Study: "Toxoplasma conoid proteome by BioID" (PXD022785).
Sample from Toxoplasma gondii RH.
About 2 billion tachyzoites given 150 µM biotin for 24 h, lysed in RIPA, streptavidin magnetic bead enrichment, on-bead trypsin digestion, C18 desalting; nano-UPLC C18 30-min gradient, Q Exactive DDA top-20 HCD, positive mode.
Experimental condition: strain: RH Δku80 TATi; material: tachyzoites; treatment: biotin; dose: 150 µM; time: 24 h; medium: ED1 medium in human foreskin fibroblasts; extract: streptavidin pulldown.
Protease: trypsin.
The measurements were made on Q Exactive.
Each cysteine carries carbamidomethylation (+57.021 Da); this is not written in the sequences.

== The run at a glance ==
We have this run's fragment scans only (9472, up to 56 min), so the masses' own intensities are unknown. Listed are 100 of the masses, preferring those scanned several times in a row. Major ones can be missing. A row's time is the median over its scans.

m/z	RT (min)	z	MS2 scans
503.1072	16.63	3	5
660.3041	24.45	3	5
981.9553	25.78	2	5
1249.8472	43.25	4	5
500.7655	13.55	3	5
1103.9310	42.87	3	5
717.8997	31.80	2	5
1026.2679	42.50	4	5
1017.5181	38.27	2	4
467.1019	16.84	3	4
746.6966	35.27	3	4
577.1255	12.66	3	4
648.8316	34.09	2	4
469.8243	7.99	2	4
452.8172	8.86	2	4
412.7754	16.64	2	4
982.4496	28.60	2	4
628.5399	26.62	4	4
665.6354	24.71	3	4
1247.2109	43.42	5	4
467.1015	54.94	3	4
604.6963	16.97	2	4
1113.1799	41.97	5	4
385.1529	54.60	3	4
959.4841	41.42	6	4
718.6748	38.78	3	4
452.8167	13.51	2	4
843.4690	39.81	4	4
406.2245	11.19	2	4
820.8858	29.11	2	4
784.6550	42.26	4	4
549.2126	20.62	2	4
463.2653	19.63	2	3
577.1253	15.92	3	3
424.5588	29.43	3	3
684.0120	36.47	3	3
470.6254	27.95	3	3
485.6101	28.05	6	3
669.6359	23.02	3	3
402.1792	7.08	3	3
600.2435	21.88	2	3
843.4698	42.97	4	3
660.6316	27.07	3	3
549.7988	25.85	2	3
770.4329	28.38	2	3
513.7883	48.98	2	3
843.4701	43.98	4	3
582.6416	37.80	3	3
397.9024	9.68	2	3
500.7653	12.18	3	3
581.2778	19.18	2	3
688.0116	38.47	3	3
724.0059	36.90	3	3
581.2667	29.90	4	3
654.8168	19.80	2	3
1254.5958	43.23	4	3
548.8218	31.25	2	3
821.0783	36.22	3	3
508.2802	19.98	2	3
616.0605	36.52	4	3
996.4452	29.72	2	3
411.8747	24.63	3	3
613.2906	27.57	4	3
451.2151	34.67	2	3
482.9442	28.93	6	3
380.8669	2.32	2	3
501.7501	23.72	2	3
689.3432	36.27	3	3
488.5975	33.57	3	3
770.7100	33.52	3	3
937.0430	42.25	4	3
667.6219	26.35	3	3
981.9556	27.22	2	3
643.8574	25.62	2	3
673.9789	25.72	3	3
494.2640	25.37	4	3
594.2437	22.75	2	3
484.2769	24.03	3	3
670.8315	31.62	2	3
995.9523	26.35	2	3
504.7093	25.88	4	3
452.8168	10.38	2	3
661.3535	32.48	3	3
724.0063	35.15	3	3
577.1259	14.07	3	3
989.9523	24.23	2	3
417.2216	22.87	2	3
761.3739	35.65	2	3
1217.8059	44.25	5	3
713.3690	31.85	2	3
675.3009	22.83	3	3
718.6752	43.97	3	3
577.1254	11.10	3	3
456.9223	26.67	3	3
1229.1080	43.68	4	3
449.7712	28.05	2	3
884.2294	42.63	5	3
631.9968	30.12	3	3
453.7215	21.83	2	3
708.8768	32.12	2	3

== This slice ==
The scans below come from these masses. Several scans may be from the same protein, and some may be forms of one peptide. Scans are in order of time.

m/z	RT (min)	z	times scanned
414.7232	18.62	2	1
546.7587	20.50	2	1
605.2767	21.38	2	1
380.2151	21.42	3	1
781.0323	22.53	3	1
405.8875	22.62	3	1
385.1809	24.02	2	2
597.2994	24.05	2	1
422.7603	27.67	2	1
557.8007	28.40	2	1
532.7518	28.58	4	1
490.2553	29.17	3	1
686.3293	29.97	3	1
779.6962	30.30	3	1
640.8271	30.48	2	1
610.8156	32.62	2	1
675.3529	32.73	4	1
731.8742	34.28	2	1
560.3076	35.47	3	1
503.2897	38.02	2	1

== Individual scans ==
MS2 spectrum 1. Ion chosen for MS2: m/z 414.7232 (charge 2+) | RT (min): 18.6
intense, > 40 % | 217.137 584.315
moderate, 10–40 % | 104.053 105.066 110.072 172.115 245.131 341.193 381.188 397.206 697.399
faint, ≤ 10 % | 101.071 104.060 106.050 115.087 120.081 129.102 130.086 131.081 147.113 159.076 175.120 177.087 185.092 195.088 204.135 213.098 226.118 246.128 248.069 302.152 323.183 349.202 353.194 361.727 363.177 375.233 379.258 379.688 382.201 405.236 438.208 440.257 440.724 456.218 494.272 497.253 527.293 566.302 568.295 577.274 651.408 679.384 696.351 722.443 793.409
Peak identities: y1+ +K (147.113), y2+ +G (204.135), y3+ +H (341.193), y4+ +V (440.257), y5+ +S (527.293), y6+ +G (584.315), y7+ +I (697.399), y7++ (349.202), b2+ +MI (245.131), b3+ +G (302.152), y1-H2O+ (129.102), y1-NH3+ (130.086), y3-H2O+ (323.183), y6-H2O+ (566.302), y7-H2O+ (679.384), a2+ (217.137), internal-HG (195.088), internal-GSVH (381.188), imm M (104.053), imm H (110.072)
Sequence: MIGSVHGK
Probability correct: 99%

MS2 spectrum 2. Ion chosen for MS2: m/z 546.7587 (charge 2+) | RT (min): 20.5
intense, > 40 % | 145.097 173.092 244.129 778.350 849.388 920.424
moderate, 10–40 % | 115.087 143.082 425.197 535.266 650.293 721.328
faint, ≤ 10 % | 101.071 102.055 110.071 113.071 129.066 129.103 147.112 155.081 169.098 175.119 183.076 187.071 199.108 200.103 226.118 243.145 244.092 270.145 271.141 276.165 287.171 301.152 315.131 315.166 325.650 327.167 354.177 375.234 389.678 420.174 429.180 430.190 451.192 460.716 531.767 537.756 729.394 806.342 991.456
Peak identities: y1+ +R (175.119), y2+ +T (276.165), y3+ +V (375.234), y4+ +C (535.266), y5+ +D (650.293), y5++ (325.650), y6+ +A (721.328), y7+ +G (778.350), y7++ (389.678), y8+ +A (849.388), y8++ (425.197), y9+ +A (920.424), y9++ (460.716), y10+ +A (991.456), b2+ +TA (173.092), b3+ +A (244.129), b4+ +A (315.166), b2-H2O+ (155.081), b3-H2O+ (226.118), b5-H2O+ (354.177), a2+ (145.097), a4+ (287.171), p-H2O++ (537.756), internal-AG-CO (101.071), internal-AA-CO (115.087), internal-AG (129.066), internal-AA (143.082), internal-AD (187.071), internal-AAG (200.103), internal-GAD (244.092), internal-AAAG (271.141), internal-AGAD (315.131)
Sequence: TAAAGADCVTR
Probability correct: 99%

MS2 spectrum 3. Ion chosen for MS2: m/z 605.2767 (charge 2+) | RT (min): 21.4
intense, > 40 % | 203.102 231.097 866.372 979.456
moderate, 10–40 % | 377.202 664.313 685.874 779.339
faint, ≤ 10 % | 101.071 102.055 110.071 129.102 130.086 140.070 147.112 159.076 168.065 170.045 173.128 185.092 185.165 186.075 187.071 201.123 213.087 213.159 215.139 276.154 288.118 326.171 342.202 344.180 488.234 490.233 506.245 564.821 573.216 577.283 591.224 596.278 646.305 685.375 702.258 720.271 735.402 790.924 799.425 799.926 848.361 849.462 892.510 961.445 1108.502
Peak identities: y1+ +K (147.112), y2+ +E (276.154), y3+ +T (377.202), y4+ +E (506.245), y5+ +A (577.283), y6+ +S (664.313), y7+ +D (779.339), y8+ +S (866.372), y9+ +I (979.456), y9++ (490.233), y10+ +E (1108.502), b2+ +TE (231.097), b3+ +I (344.180), y1-H2O+ (129.102), y1-NH3+ (130.086), y4-H2O+ (488.234), y6-H2O+ (646.305), y8-H2O+ (848.361), y9-H2O+ (961.445), b2-H2O+ (213.087), b3-H2O+ (326.171), a2+ (203.102), internal-SA (159.076), internal-IS-CO (173.128), internal-IS (201.123), internal-SAE (288.118), imm E (102.055)
Sequence: TEISDSAETEK
Probability correct: 99%

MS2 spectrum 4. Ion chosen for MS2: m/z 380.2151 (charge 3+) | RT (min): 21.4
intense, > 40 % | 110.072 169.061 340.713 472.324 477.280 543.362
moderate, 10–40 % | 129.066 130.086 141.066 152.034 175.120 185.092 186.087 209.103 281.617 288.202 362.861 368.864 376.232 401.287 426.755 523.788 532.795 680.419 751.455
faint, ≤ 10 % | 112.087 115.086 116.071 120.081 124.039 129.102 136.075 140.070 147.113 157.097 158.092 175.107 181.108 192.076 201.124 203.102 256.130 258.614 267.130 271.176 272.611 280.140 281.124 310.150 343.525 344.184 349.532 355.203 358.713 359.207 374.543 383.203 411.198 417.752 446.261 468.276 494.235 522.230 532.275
Peak identities: y1+ +R (175.120), y2+ +L (288.202), y3+ +L (401.287), y4+ +A (472.324), y5+ +A (543.362), y6+ +H (680.419), y6++ (340.713), y7+ +A (751.455), y7++ (376.232), y8++ +T (426.755), y9++ +T (477.280), b2+ +GQ (186.087), y2-NH3+ (271.176), y8-H2O++ (417.752), y9-H2O++ (468.276), y10-NH3++ (532.795), b2-NH3+ (169.061), a2+ (158.092), p-NH3+++ (374.543), internal-TT-CO (175.107), internal-AH-CO (181.108), internal-TT-H2O (185.092), internal-TT (203.102), internal-AH (209.103), internal-AHA (280.140), internal-TAH (310.150), internal-TTAH (411.198), imm H (110.072), imm R-NH3 (112.087)
Sequence: GQTTAHAALLR
Probability correct: 99%

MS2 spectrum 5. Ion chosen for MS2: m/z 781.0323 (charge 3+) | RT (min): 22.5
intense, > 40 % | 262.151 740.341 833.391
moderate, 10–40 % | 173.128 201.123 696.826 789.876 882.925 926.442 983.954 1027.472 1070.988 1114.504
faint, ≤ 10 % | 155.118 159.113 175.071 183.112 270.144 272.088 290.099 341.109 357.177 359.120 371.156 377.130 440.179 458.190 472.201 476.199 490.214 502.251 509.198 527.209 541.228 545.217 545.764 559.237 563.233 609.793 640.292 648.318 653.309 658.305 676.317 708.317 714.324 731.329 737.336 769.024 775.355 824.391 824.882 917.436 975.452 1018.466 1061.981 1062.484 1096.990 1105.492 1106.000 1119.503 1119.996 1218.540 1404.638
Peak identities: y2+ +SR (262.151), y10++ (502.251), y11++ +S (545.764), y12++ +Q (609.793), y13++ +S (653.309), y14++ +S (696.826), y15++ +S (740.341), y16++ +V (789.876), y17++ +S (833.391), y18++ +V (882.925), y19++ +S (926.442), y20++ +D (983.954), y21++ +S (1027.472), y22++ +S (1070.988), y22+++ (714.324), y23++ +S (1114.504), b2+ +LS (201.123), b5+ +SSD (490.214), b7+ +SV (676.317), y17-H2O++ (824.391), y22-H2O++ (1061.981), y23-NH3++ (1106.000), b2-H2O+ (183.112), b3-H2O+ (270.144), b4-H2O+ (357.177), b5-H2O+ (472.201), b6-H2O+ (559.237), b7-H2O+ (658.305), b11-H2O+ (1018.466), b12-H2O+ (1105.492), a2+ (173.128), a7+ (648.318), p-NH3+++ (775.355), internal-SS (175.071), internal-SSD-H2O (272.088), internal-SSD (290.099), internal-SSSD (377.130), y22-H2O++ M+1 (1062.484)
Sequence: LSSSDSVSVSSSQSGRPTTGGDSR
Probability correct: 99%

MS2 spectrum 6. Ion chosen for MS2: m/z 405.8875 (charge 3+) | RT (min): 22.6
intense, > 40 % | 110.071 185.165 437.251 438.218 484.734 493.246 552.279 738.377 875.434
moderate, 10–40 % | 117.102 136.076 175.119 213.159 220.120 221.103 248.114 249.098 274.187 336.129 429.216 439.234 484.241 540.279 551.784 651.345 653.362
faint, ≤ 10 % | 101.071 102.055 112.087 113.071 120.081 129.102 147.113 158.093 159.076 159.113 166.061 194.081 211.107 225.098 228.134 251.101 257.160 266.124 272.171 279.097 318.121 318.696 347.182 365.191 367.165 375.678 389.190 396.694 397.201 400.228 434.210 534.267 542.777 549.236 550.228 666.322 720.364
Peak identities: y1+ +R (175.119), y2+ +V (274.187), y3+ +Y (437.251), y4+ +D (552.279), y5+ +V (651.345), y6+ +S (738.377), y7+ +H (875.434), y7++ (438.218), y9++ +VQ (551.784), b2+ +LV (213.159), y1-NH3+ (158.093), y2-NH3+ (257.160), y4-H2O+ (534.267), y6-H2O+ (720.364), y7-H2O++ (429.216), y8-H2O++ (493.246), y9-H2O++ (542.777), a2+ (185.165), internal-HS (225.098), internal-VQ (228.134), internal-DY-CO (251.101), internal-QH (266.124), internal-DY (279.097), internal-VQH (365.191), imm Q (101.071), imm H (110.071), imm R-NH3 (112.087), imm Y (136.076)
Sequence: LVQHSVDYVR
Probability correct: 99%

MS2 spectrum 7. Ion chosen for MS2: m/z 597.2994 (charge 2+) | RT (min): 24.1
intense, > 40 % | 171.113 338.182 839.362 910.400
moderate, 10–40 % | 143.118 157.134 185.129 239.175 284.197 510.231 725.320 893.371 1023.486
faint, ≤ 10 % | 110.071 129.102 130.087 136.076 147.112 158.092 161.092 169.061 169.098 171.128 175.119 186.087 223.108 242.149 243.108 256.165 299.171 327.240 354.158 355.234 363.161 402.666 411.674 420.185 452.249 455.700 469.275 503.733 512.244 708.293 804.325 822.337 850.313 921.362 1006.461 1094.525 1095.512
Peak identities: y1+ +R (175.119), y2+ +Y (338.182), y4+ +GD (510.231), y6+ +QS (725.320), y6++ (363.161), y7+ +N (839.362), y7++ (420.185), y8+ +A (910.400), y8++ (455.700), y9+ +I (1023.486), y9++ (512.244), y10+ +A (1094.525), b2+ +VA (171.113), b3+ +I (284.197), b4+ +A (355.234), b5+ +N (469.275), y1-NH3+ (158.092), y6-NH3+ (708.293), y6-H2O++ (354.158), y7-NH3+ (822.337), y7-NH3++ (411.674), y8-NH3+ (893.371), y9-NH3+ (1006.461), y9-NH3++ (503.733), b5-NH3+ (452.249), a2+ (143.118), a4+ (327.240), internal-AI-CO (157.134), internal-AI (185.129), internal-AN (186.087), internal-NQ (243.108), internal-AIA (256.165), internal-IAN (299.171), imm Y (136.076)
Sequence: VAIANQSGDYR
Probability correct: 99%

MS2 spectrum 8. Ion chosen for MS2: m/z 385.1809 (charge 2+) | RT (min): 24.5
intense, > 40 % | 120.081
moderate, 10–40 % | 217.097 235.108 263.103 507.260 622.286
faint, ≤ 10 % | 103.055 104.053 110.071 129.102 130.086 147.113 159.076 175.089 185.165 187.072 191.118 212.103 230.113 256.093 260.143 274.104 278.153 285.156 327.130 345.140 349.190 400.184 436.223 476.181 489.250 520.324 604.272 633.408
Peak identities: y1+ +K (147.113), y2+ +M (278.153), y3+ +A (349.190), y4+ +S (436.223), y5+ +A (507.260), y6+ +D (622.286), b2+ +FD (263.103), y1-H2O+ (129.102), y1-NH3+ (130.086), y2-H2O+ (260.143), y5-H2O+ (489.250), y6-H2O+ (604.272), a2+ (235.108), internal-AS (159.076), internal-DA (187.072), internal-ASA-H2O (212.103), internal-ASA (230.113), internal-DAS-H2O (256.093), internal-DAS (274.104), internal-DASA (345.140), imm M (104.053), imm F (120.081)
Sequence: FDASAMK
Probability correct: 99%

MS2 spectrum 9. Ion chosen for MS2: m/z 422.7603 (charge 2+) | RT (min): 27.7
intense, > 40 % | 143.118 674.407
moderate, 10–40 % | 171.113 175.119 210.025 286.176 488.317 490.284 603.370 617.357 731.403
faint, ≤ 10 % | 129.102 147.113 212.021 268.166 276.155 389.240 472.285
Peak identities: y1+ +K (147.113), y2+ +E (276.155), y3+ +L (389.240), y4+ +T (490.284), y5+ +L (603.370), y6+ +A (674.407), b2+ +AV (171.113), y1-H2O+ (129.102), a2+ (143.118), internal-ALT-H2O (268.166), internal-ALT (286.176)
Sequence: AVALTLEK
Probability correct: 99%

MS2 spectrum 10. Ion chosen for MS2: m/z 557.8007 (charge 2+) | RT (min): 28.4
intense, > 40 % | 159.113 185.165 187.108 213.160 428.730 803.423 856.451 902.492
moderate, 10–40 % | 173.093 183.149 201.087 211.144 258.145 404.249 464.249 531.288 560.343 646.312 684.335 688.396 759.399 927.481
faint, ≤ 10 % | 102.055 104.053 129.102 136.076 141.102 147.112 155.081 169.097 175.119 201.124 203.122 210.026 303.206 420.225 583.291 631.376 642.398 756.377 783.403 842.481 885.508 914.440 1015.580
Peak identities: y1+ +R (175.119), y4+ +ENL (531.288), y5+ +D (646.312), y6+ +L (759.399), y7+ +P (856.451), y7++ (428.730), y8+ +A (927.481), y8++ (464.249), b2+ +SV (187.108), b3+ +A (258.145), b2-H2O+ (169.097), a2+ (159.113), internal-PL-CO (183.149), internal-PL (211.144), imm E (102.055)
Sequence: SVAPLDENLR via the M+1 peak
Probability correct: 99%

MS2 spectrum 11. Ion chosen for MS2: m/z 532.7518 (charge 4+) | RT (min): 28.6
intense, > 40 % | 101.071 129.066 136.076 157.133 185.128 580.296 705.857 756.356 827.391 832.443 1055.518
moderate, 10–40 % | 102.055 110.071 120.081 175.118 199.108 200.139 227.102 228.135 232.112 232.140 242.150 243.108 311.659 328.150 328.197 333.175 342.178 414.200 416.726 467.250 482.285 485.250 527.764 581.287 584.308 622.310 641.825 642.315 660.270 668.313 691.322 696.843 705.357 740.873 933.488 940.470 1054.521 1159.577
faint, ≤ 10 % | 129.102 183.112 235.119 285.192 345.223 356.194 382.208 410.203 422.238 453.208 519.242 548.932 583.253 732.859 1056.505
Peak identities: y1+ +R (175.118), y3+ +FY (485.250), y4+ +H (622.310), y4++ (311.659), y6+ +PL (832.443), y6++ (416.726), y7+ +T (933.488), y7++ (467.250), y9+ +PE (1159.577), y9++ (580.296), y13+++ (548.932), y14+++ +P (581.287), b2+ +GA (129.066), a2+ (101.071), internal-PET (328.150), imm E (102.055), imm H (110.071), imm F (120.081), imm Y (136.076)
Sequence: GAEEPHNAYPETPLHFYR
Probability correct: 99%

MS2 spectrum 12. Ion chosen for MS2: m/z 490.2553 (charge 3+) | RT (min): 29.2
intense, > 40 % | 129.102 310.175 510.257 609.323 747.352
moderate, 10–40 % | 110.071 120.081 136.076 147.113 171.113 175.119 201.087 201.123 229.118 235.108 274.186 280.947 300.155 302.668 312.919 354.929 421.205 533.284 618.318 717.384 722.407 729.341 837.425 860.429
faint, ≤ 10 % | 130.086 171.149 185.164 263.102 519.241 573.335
Peak identities: y1+ +K (147.113), y2+ +Y (310.175), y4+ +AE (510.257), y5+ +V (609.323), y6+ +I (722.407), y7+ +D (837.425), b5+ (519.241), b7+ +LD (747.352), b8+ +I (860.429), y1-H2O+ (129.102), y1-NH3+ (130.086), y3-H2O+ (421.205), b3-NH3+ (300.155), b7-H2O+ (729.341), internal-VA (171.113), internal-AE (201.087), internal-SL (201.123), internal-LD (229.118), imm Y (136.076)
Sequence: TSKDSLDIVAEYK
Probability correct: 99%

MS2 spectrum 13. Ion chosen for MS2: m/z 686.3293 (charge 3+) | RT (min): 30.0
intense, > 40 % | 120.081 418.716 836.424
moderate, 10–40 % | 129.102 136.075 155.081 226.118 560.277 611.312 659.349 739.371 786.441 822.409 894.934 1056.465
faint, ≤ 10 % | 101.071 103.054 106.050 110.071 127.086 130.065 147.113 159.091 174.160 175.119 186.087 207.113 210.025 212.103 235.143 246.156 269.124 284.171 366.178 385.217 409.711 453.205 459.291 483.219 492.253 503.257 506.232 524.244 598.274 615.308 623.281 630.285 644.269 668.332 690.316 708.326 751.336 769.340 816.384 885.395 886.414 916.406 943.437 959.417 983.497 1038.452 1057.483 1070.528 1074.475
Peak identities: y1+ +K (147.113), y2+ +H (284.171), y3+ +T (385.217), y5+ +PE (611.312), y7+ +GA (739.371), y8+ +P (836.424), y8++ (418.716), y9+ +F (983.497), y9++ (492.253), y10+ +S (1070.528), y18++ (894.934), b4+ (269.124), b5+ +P (366.178), b6+ +S (453.205), b7+ +A (524.244), b10+ +GST (769.340), b11+ +F (916.406), b13+ +AS (1074.475), y1-H2O+ (129.102), y8-H2O++ (409.711), y18-NH3++ (886.414), b7-H2O+ (506.232), b10-H2O+ (751.336), b13-H2O+ (1056.465), internal-GP-CO (127.086), internal-GP (155.081), internal-GGP (212.103), internal-PGA (226.118), imm H (110.071), imm F (120.081)
Sequence: GGGPPSAGSTFASFPGAPETHK
Probability correct: 99%

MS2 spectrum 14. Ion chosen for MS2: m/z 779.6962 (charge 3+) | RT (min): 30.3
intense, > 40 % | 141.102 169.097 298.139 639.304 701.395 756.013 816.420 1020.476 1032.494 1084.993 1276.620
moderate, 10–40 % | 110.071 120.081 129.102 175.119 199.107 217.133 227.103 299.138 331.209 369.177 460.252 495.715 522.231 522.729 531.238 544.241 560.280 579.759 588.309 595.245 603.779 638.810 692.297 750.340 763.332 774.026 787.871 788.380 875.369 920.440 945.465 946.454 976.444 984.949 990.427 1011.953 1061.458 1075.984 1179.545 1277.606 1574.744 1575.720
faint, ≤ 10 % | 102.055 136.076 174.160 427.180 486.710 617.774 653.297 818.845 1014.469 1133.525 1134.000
Peak identities: y1+ +R (175.119), y3+ +GV (331.209), y4+ +E (460.252), y5+ +Q (588.309), y6+ +L (701.395), y7+ +D (816.420), y8+ +E (945.465), y9+ +S (1032.494), y11+ +PF (1276.620), y11++ (638.810), y14+ +PSN (1574.744), y14++ (787.871), y17++ +GAH (920.440), y18++ +E (984.949), y19++ +A (1020.476), y20++ +E (1084.993), y21++ +P (1133.525), y21+++ (756.013), b2+ +AP (169.097), b3+ +E (298.139), b4+ +A (369.177), b8+ (763.332), b11+ +PSN (1061.458), b11++ (531.238), b12++ +P (579.759), b13++ +F (653.297), b16++ +SED (818.845), y18-NH3++ (976.444), y19-NH3++ (1011.953), y20-H2O++ (1075.984), b11-H2O++ (522.231), b11-NH3++ (522.729), a2+ (141.102), p-NH3+++ (774.026), internal-PE-CO (199.107), internal-PE (227.103), internal-PSN (299.138), internal-PEAE (427.180), imm E (102.055), imm H (110.071), imm F (120.081), y14++ M+1 (788.380)
Sequence: APEAEGAHPSNPFSEDLQEGVR
Probability correct: 99%

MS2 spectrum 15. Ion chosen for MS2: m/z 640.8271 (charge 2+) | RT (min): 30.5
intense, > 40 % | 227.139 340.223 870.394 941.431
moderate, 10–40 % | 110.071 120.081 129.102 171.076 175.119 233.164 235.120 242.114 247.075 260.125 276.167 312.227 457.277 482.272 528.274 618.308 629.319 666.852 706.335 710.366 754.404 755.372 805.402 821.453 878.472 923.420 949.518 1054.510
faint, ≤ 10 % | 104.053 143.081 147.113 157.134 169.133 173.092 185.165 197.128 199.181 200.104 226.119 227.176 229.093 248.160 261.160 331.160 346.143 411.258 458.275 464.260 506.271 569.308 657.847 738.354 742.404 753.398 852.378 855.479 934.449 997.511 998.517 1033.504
Peak identities: y1+ +K (147.113), y2+ +T (248.160), y4+ +PH (482.272), y5+ +S (569.308), y7+ +DA (755.372), y8+ +D (870.394), y9+ +A (941.431), y10+ +L (1054.510), b2+ +(ac)-AL (227.139), b3+ +L (340.223), b4+ +A (411.258), b10+ (1033.504), y1-H2O+ (129.102), y4-H2O+ (464.260), y8-H2O+ (852.378), y9-H2O+ (923.420), a3+ (312.227), internal-LL-CO (199.181), internal-LL (227.176), internal-PH (235.120), imm H (110.071)
Sequence: (ac)-ALLADDASPHTK
Probability correct: 99%

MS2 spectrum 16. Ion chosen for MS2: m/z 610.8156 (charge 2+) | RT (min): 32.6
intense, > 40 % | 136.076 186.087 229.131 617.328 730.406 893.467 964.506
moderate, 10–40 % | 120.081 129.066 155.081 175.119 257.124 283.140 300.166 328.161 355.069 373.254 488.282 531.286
Peak identities: y1+ +R (175.119), y3+ +VV (373.254), y4+ +D (488.282), y5+ +E (617.328), y6+ +L (730.406), y7+ +Y (893.467), y8+ +A (964.506), b2+ +GA (129.066), b3+ +G (186.087), b4+ +A (257.124), b5+ +A (328.161), a4+ (229.131), a5+ (300.166), imm Y (136.076)
Sequence: GAGAAYLEDVVR
Probability correct: 99%

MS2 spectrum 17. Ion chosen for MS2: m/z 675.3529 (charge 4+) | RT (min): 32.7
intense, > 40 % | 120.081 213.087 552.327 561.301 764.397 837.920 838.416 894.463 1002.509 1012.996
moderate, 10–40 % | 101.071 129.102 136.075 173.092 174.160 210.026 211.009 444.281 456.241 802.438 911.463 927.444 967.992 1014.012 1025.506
Peak identities: y5+ (561.301), y7+ +QL (802.438), y14++ (837.920), y15++ +L (894.463), y16++ +F (967.992), y17++ +D (1025.506), b5+ (552.327), b7+ +PD (764.397), b8+ +F (911.463), b8++ (456.241), b17++ (1012.996), a1+ (101.071), internal-PD (213.087), imm F (120.081), imm Y (136.075), y14++ M+1 (838.416)
Sequence: QRPAVPDFLYRPPCQAQLAEVSR
Probability correct: 90%

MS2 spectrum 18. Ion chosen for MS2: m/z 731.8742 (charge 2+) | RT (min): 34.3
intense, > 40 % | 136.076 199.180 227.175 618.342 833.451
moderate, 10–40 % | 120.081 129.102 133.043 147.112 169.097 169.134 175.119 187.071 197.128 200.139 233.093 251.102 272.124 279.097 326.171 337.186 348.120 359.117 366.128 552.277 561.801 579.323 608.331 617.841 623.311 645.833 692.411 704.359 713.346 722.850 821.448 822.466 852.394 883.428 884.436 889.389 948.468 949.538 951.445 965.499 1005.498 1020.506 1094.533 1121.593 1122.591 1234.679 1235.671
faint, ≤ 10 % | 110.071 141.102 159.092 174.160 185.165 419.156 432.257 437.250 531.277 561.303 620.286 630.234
Peak identities: none
Sequence: unidentified
Several fragments fit a peptide of similar m/z: LIIGDKEIFGISR, 2+, precursor 730.93. Ions: y1+ (175.119), b2+ (227.175), y4+ (432.257), y5+ (579.323), y6+ (692.411), y7+ (821.448), y10+ (1121.593), y11+ (1234.679)

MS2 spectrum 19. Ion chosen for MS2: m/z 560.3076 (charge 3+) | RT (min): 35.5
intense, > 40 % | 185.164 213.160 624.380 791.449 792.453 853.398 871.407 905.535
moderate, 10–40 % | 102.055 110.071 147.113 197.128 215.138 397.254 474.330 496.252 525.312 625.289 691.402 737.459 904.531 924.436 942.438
Peak identities: y1+ +K (147.113), y3+ +HL (397.254), y4+ +Q (525.312), y5+ +V (624.380), y6+ +L (737.459), b7+ (871.407), b8+ +A (942.438), y8-H2O+ (905.535), b4-H2O+ (496.252), b5-H2O+ (625.289), b7-H2O+ (853.398), b8-H2O+ (924.436), a1+ (102.055), a2+ (215.138), internal-LV-CO (185.164), internal-LV (213.160), imm H (110.071)
Sequence: ELDREIDALVQHLK
Probability correct: 90%

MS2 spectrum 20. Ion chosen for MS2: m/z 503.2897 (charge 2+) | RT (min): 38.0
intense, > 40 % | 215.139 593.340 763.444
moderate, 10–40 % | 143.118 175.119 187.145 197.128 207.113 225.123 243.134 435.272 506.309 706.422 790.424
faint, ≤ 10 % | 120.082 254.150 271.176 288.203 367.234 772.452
Peak identities: y1+ +R (175.119), y2+ +L (288.203), y3+ +F (435.272), y4+ +A (506.309), y5+ +S (593.340), y6+ +L (706.422), y7+ +G (763.444), b2+ +EL (243.134), y2-NH3+ (271.176), b2-H2O+ (225.123), a2+ (215.139), imm F (120.082)
Sequence: ELGLSAFLR
Probability correct: 99%

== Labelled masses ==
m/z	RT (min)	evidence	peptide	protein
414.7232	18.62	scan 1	MIGSVHGK	Eukaryotic porin protein (B9Q0Q9)
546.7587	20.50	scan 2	TAAAGADCVTR	Protein SEY1 homolog (A0A125YGV4)
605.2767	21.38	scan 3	TEISDSAETEK	Uncharacterized protein (V4Z2T9)
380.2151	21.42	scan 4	GQTTAHAALLR	Uncharacterized protein (V4Z2T9)
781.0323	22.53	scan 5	LSSSDSVSVSSSQSGRPTTGGDSR	Dihydrolipoamide acetyltransferase component of pyruvate dehydrogenase complex (V4ZM53)
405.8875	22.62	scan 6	LVQHSVDYVR	Uncharacterized protein (V4Z2T9)
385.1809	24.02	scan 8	FDASAMK	Eukaryotic porin protein (B9Q0Q9)
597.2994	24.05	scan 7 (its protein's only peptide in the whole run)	VAIANQSGDYR	Uncharacterized protein (A0A125YR69) (rests on one peptide)
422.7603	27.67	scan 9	AVALTLEK	Dihydrolipoamide acetyltransferase component of pyruvate dehydrogenase complex (V4ZM53)
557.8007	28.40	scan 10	SVAPLDENLR via the M+1 peak	Uncharacterized protein (V4Z2T9)
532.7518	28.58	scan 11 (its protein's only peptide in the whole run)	GAEEPHNAYPETPLHFYR	Transmembrane protein (A0A0F7UND4) (rests on one peptide)
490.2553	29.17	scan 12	TSKDSLDIVAEYK	Eukaryotic porin protein (B9Q0Q9)
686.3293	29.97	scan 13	GGGPPSAGSTFASFPGAPETHK	Uncharacterized protein (V4Z2T9)
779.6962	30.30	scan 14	APEAEGAHPSNPFSEDLQEGVR	Uncharacterized protein (V4Z2T9)
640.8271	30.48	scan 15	(ac)-ALLADDASPHTK	Protein SEY1 homolog (A0A125YGV4)
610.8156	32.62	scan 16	GAGAAYLEDVVR	Uncharacterized protein (V4Z2T9)
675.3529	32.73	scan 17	QRPAVPDFLYRPPCQAQLAEVSR	Uncharacterized protein (V4Z2T9)
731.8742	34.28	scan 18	not assigned	-
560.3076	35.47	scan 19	ELDREIDALVQHLK	Uncharacterized protein (V4Z2T9)
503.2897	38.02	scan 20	ELGLSAFLR	Uncharacterized protein (V4Z2T9)

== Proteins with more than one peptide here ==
- Scans 1, 8 and 12: 3 peptides of Eukaryotic porin protein (BN1205_049600, B9Q0Q9). These scans cover residues 102-114, 152-158 and 192-199 of its 290 residues.
- Scans 2 and 15: 2 peptides of Protein SEY1 homolog (BN1205_100080, A0A125YGV4). These scans cover residues 2-13 and 534-544 of its 893 residues.
- Scans 3, 4, 6, 10, 13, 14, 16, 17, 19 and 20: 10 peptides of Uncharacterized protein (BN1205_011000, V4Z2T9). These scans cover residues 954-975, 1269-1278, 1336-1358, 1519-1530, 1577-1586, 1710-1718, 1936-1946, 2142-2152, 2159-2172 and 2349-2370 of its 2435 residues.
- Scans 5 and 9: 2 peptides of Dihydrolipoamide acetyltransferase component of pyruvate dehydrogenase complex (BN1205_000210, V4ZM53). These scans cover residues 463-486 and 755-762 of its 929 residues.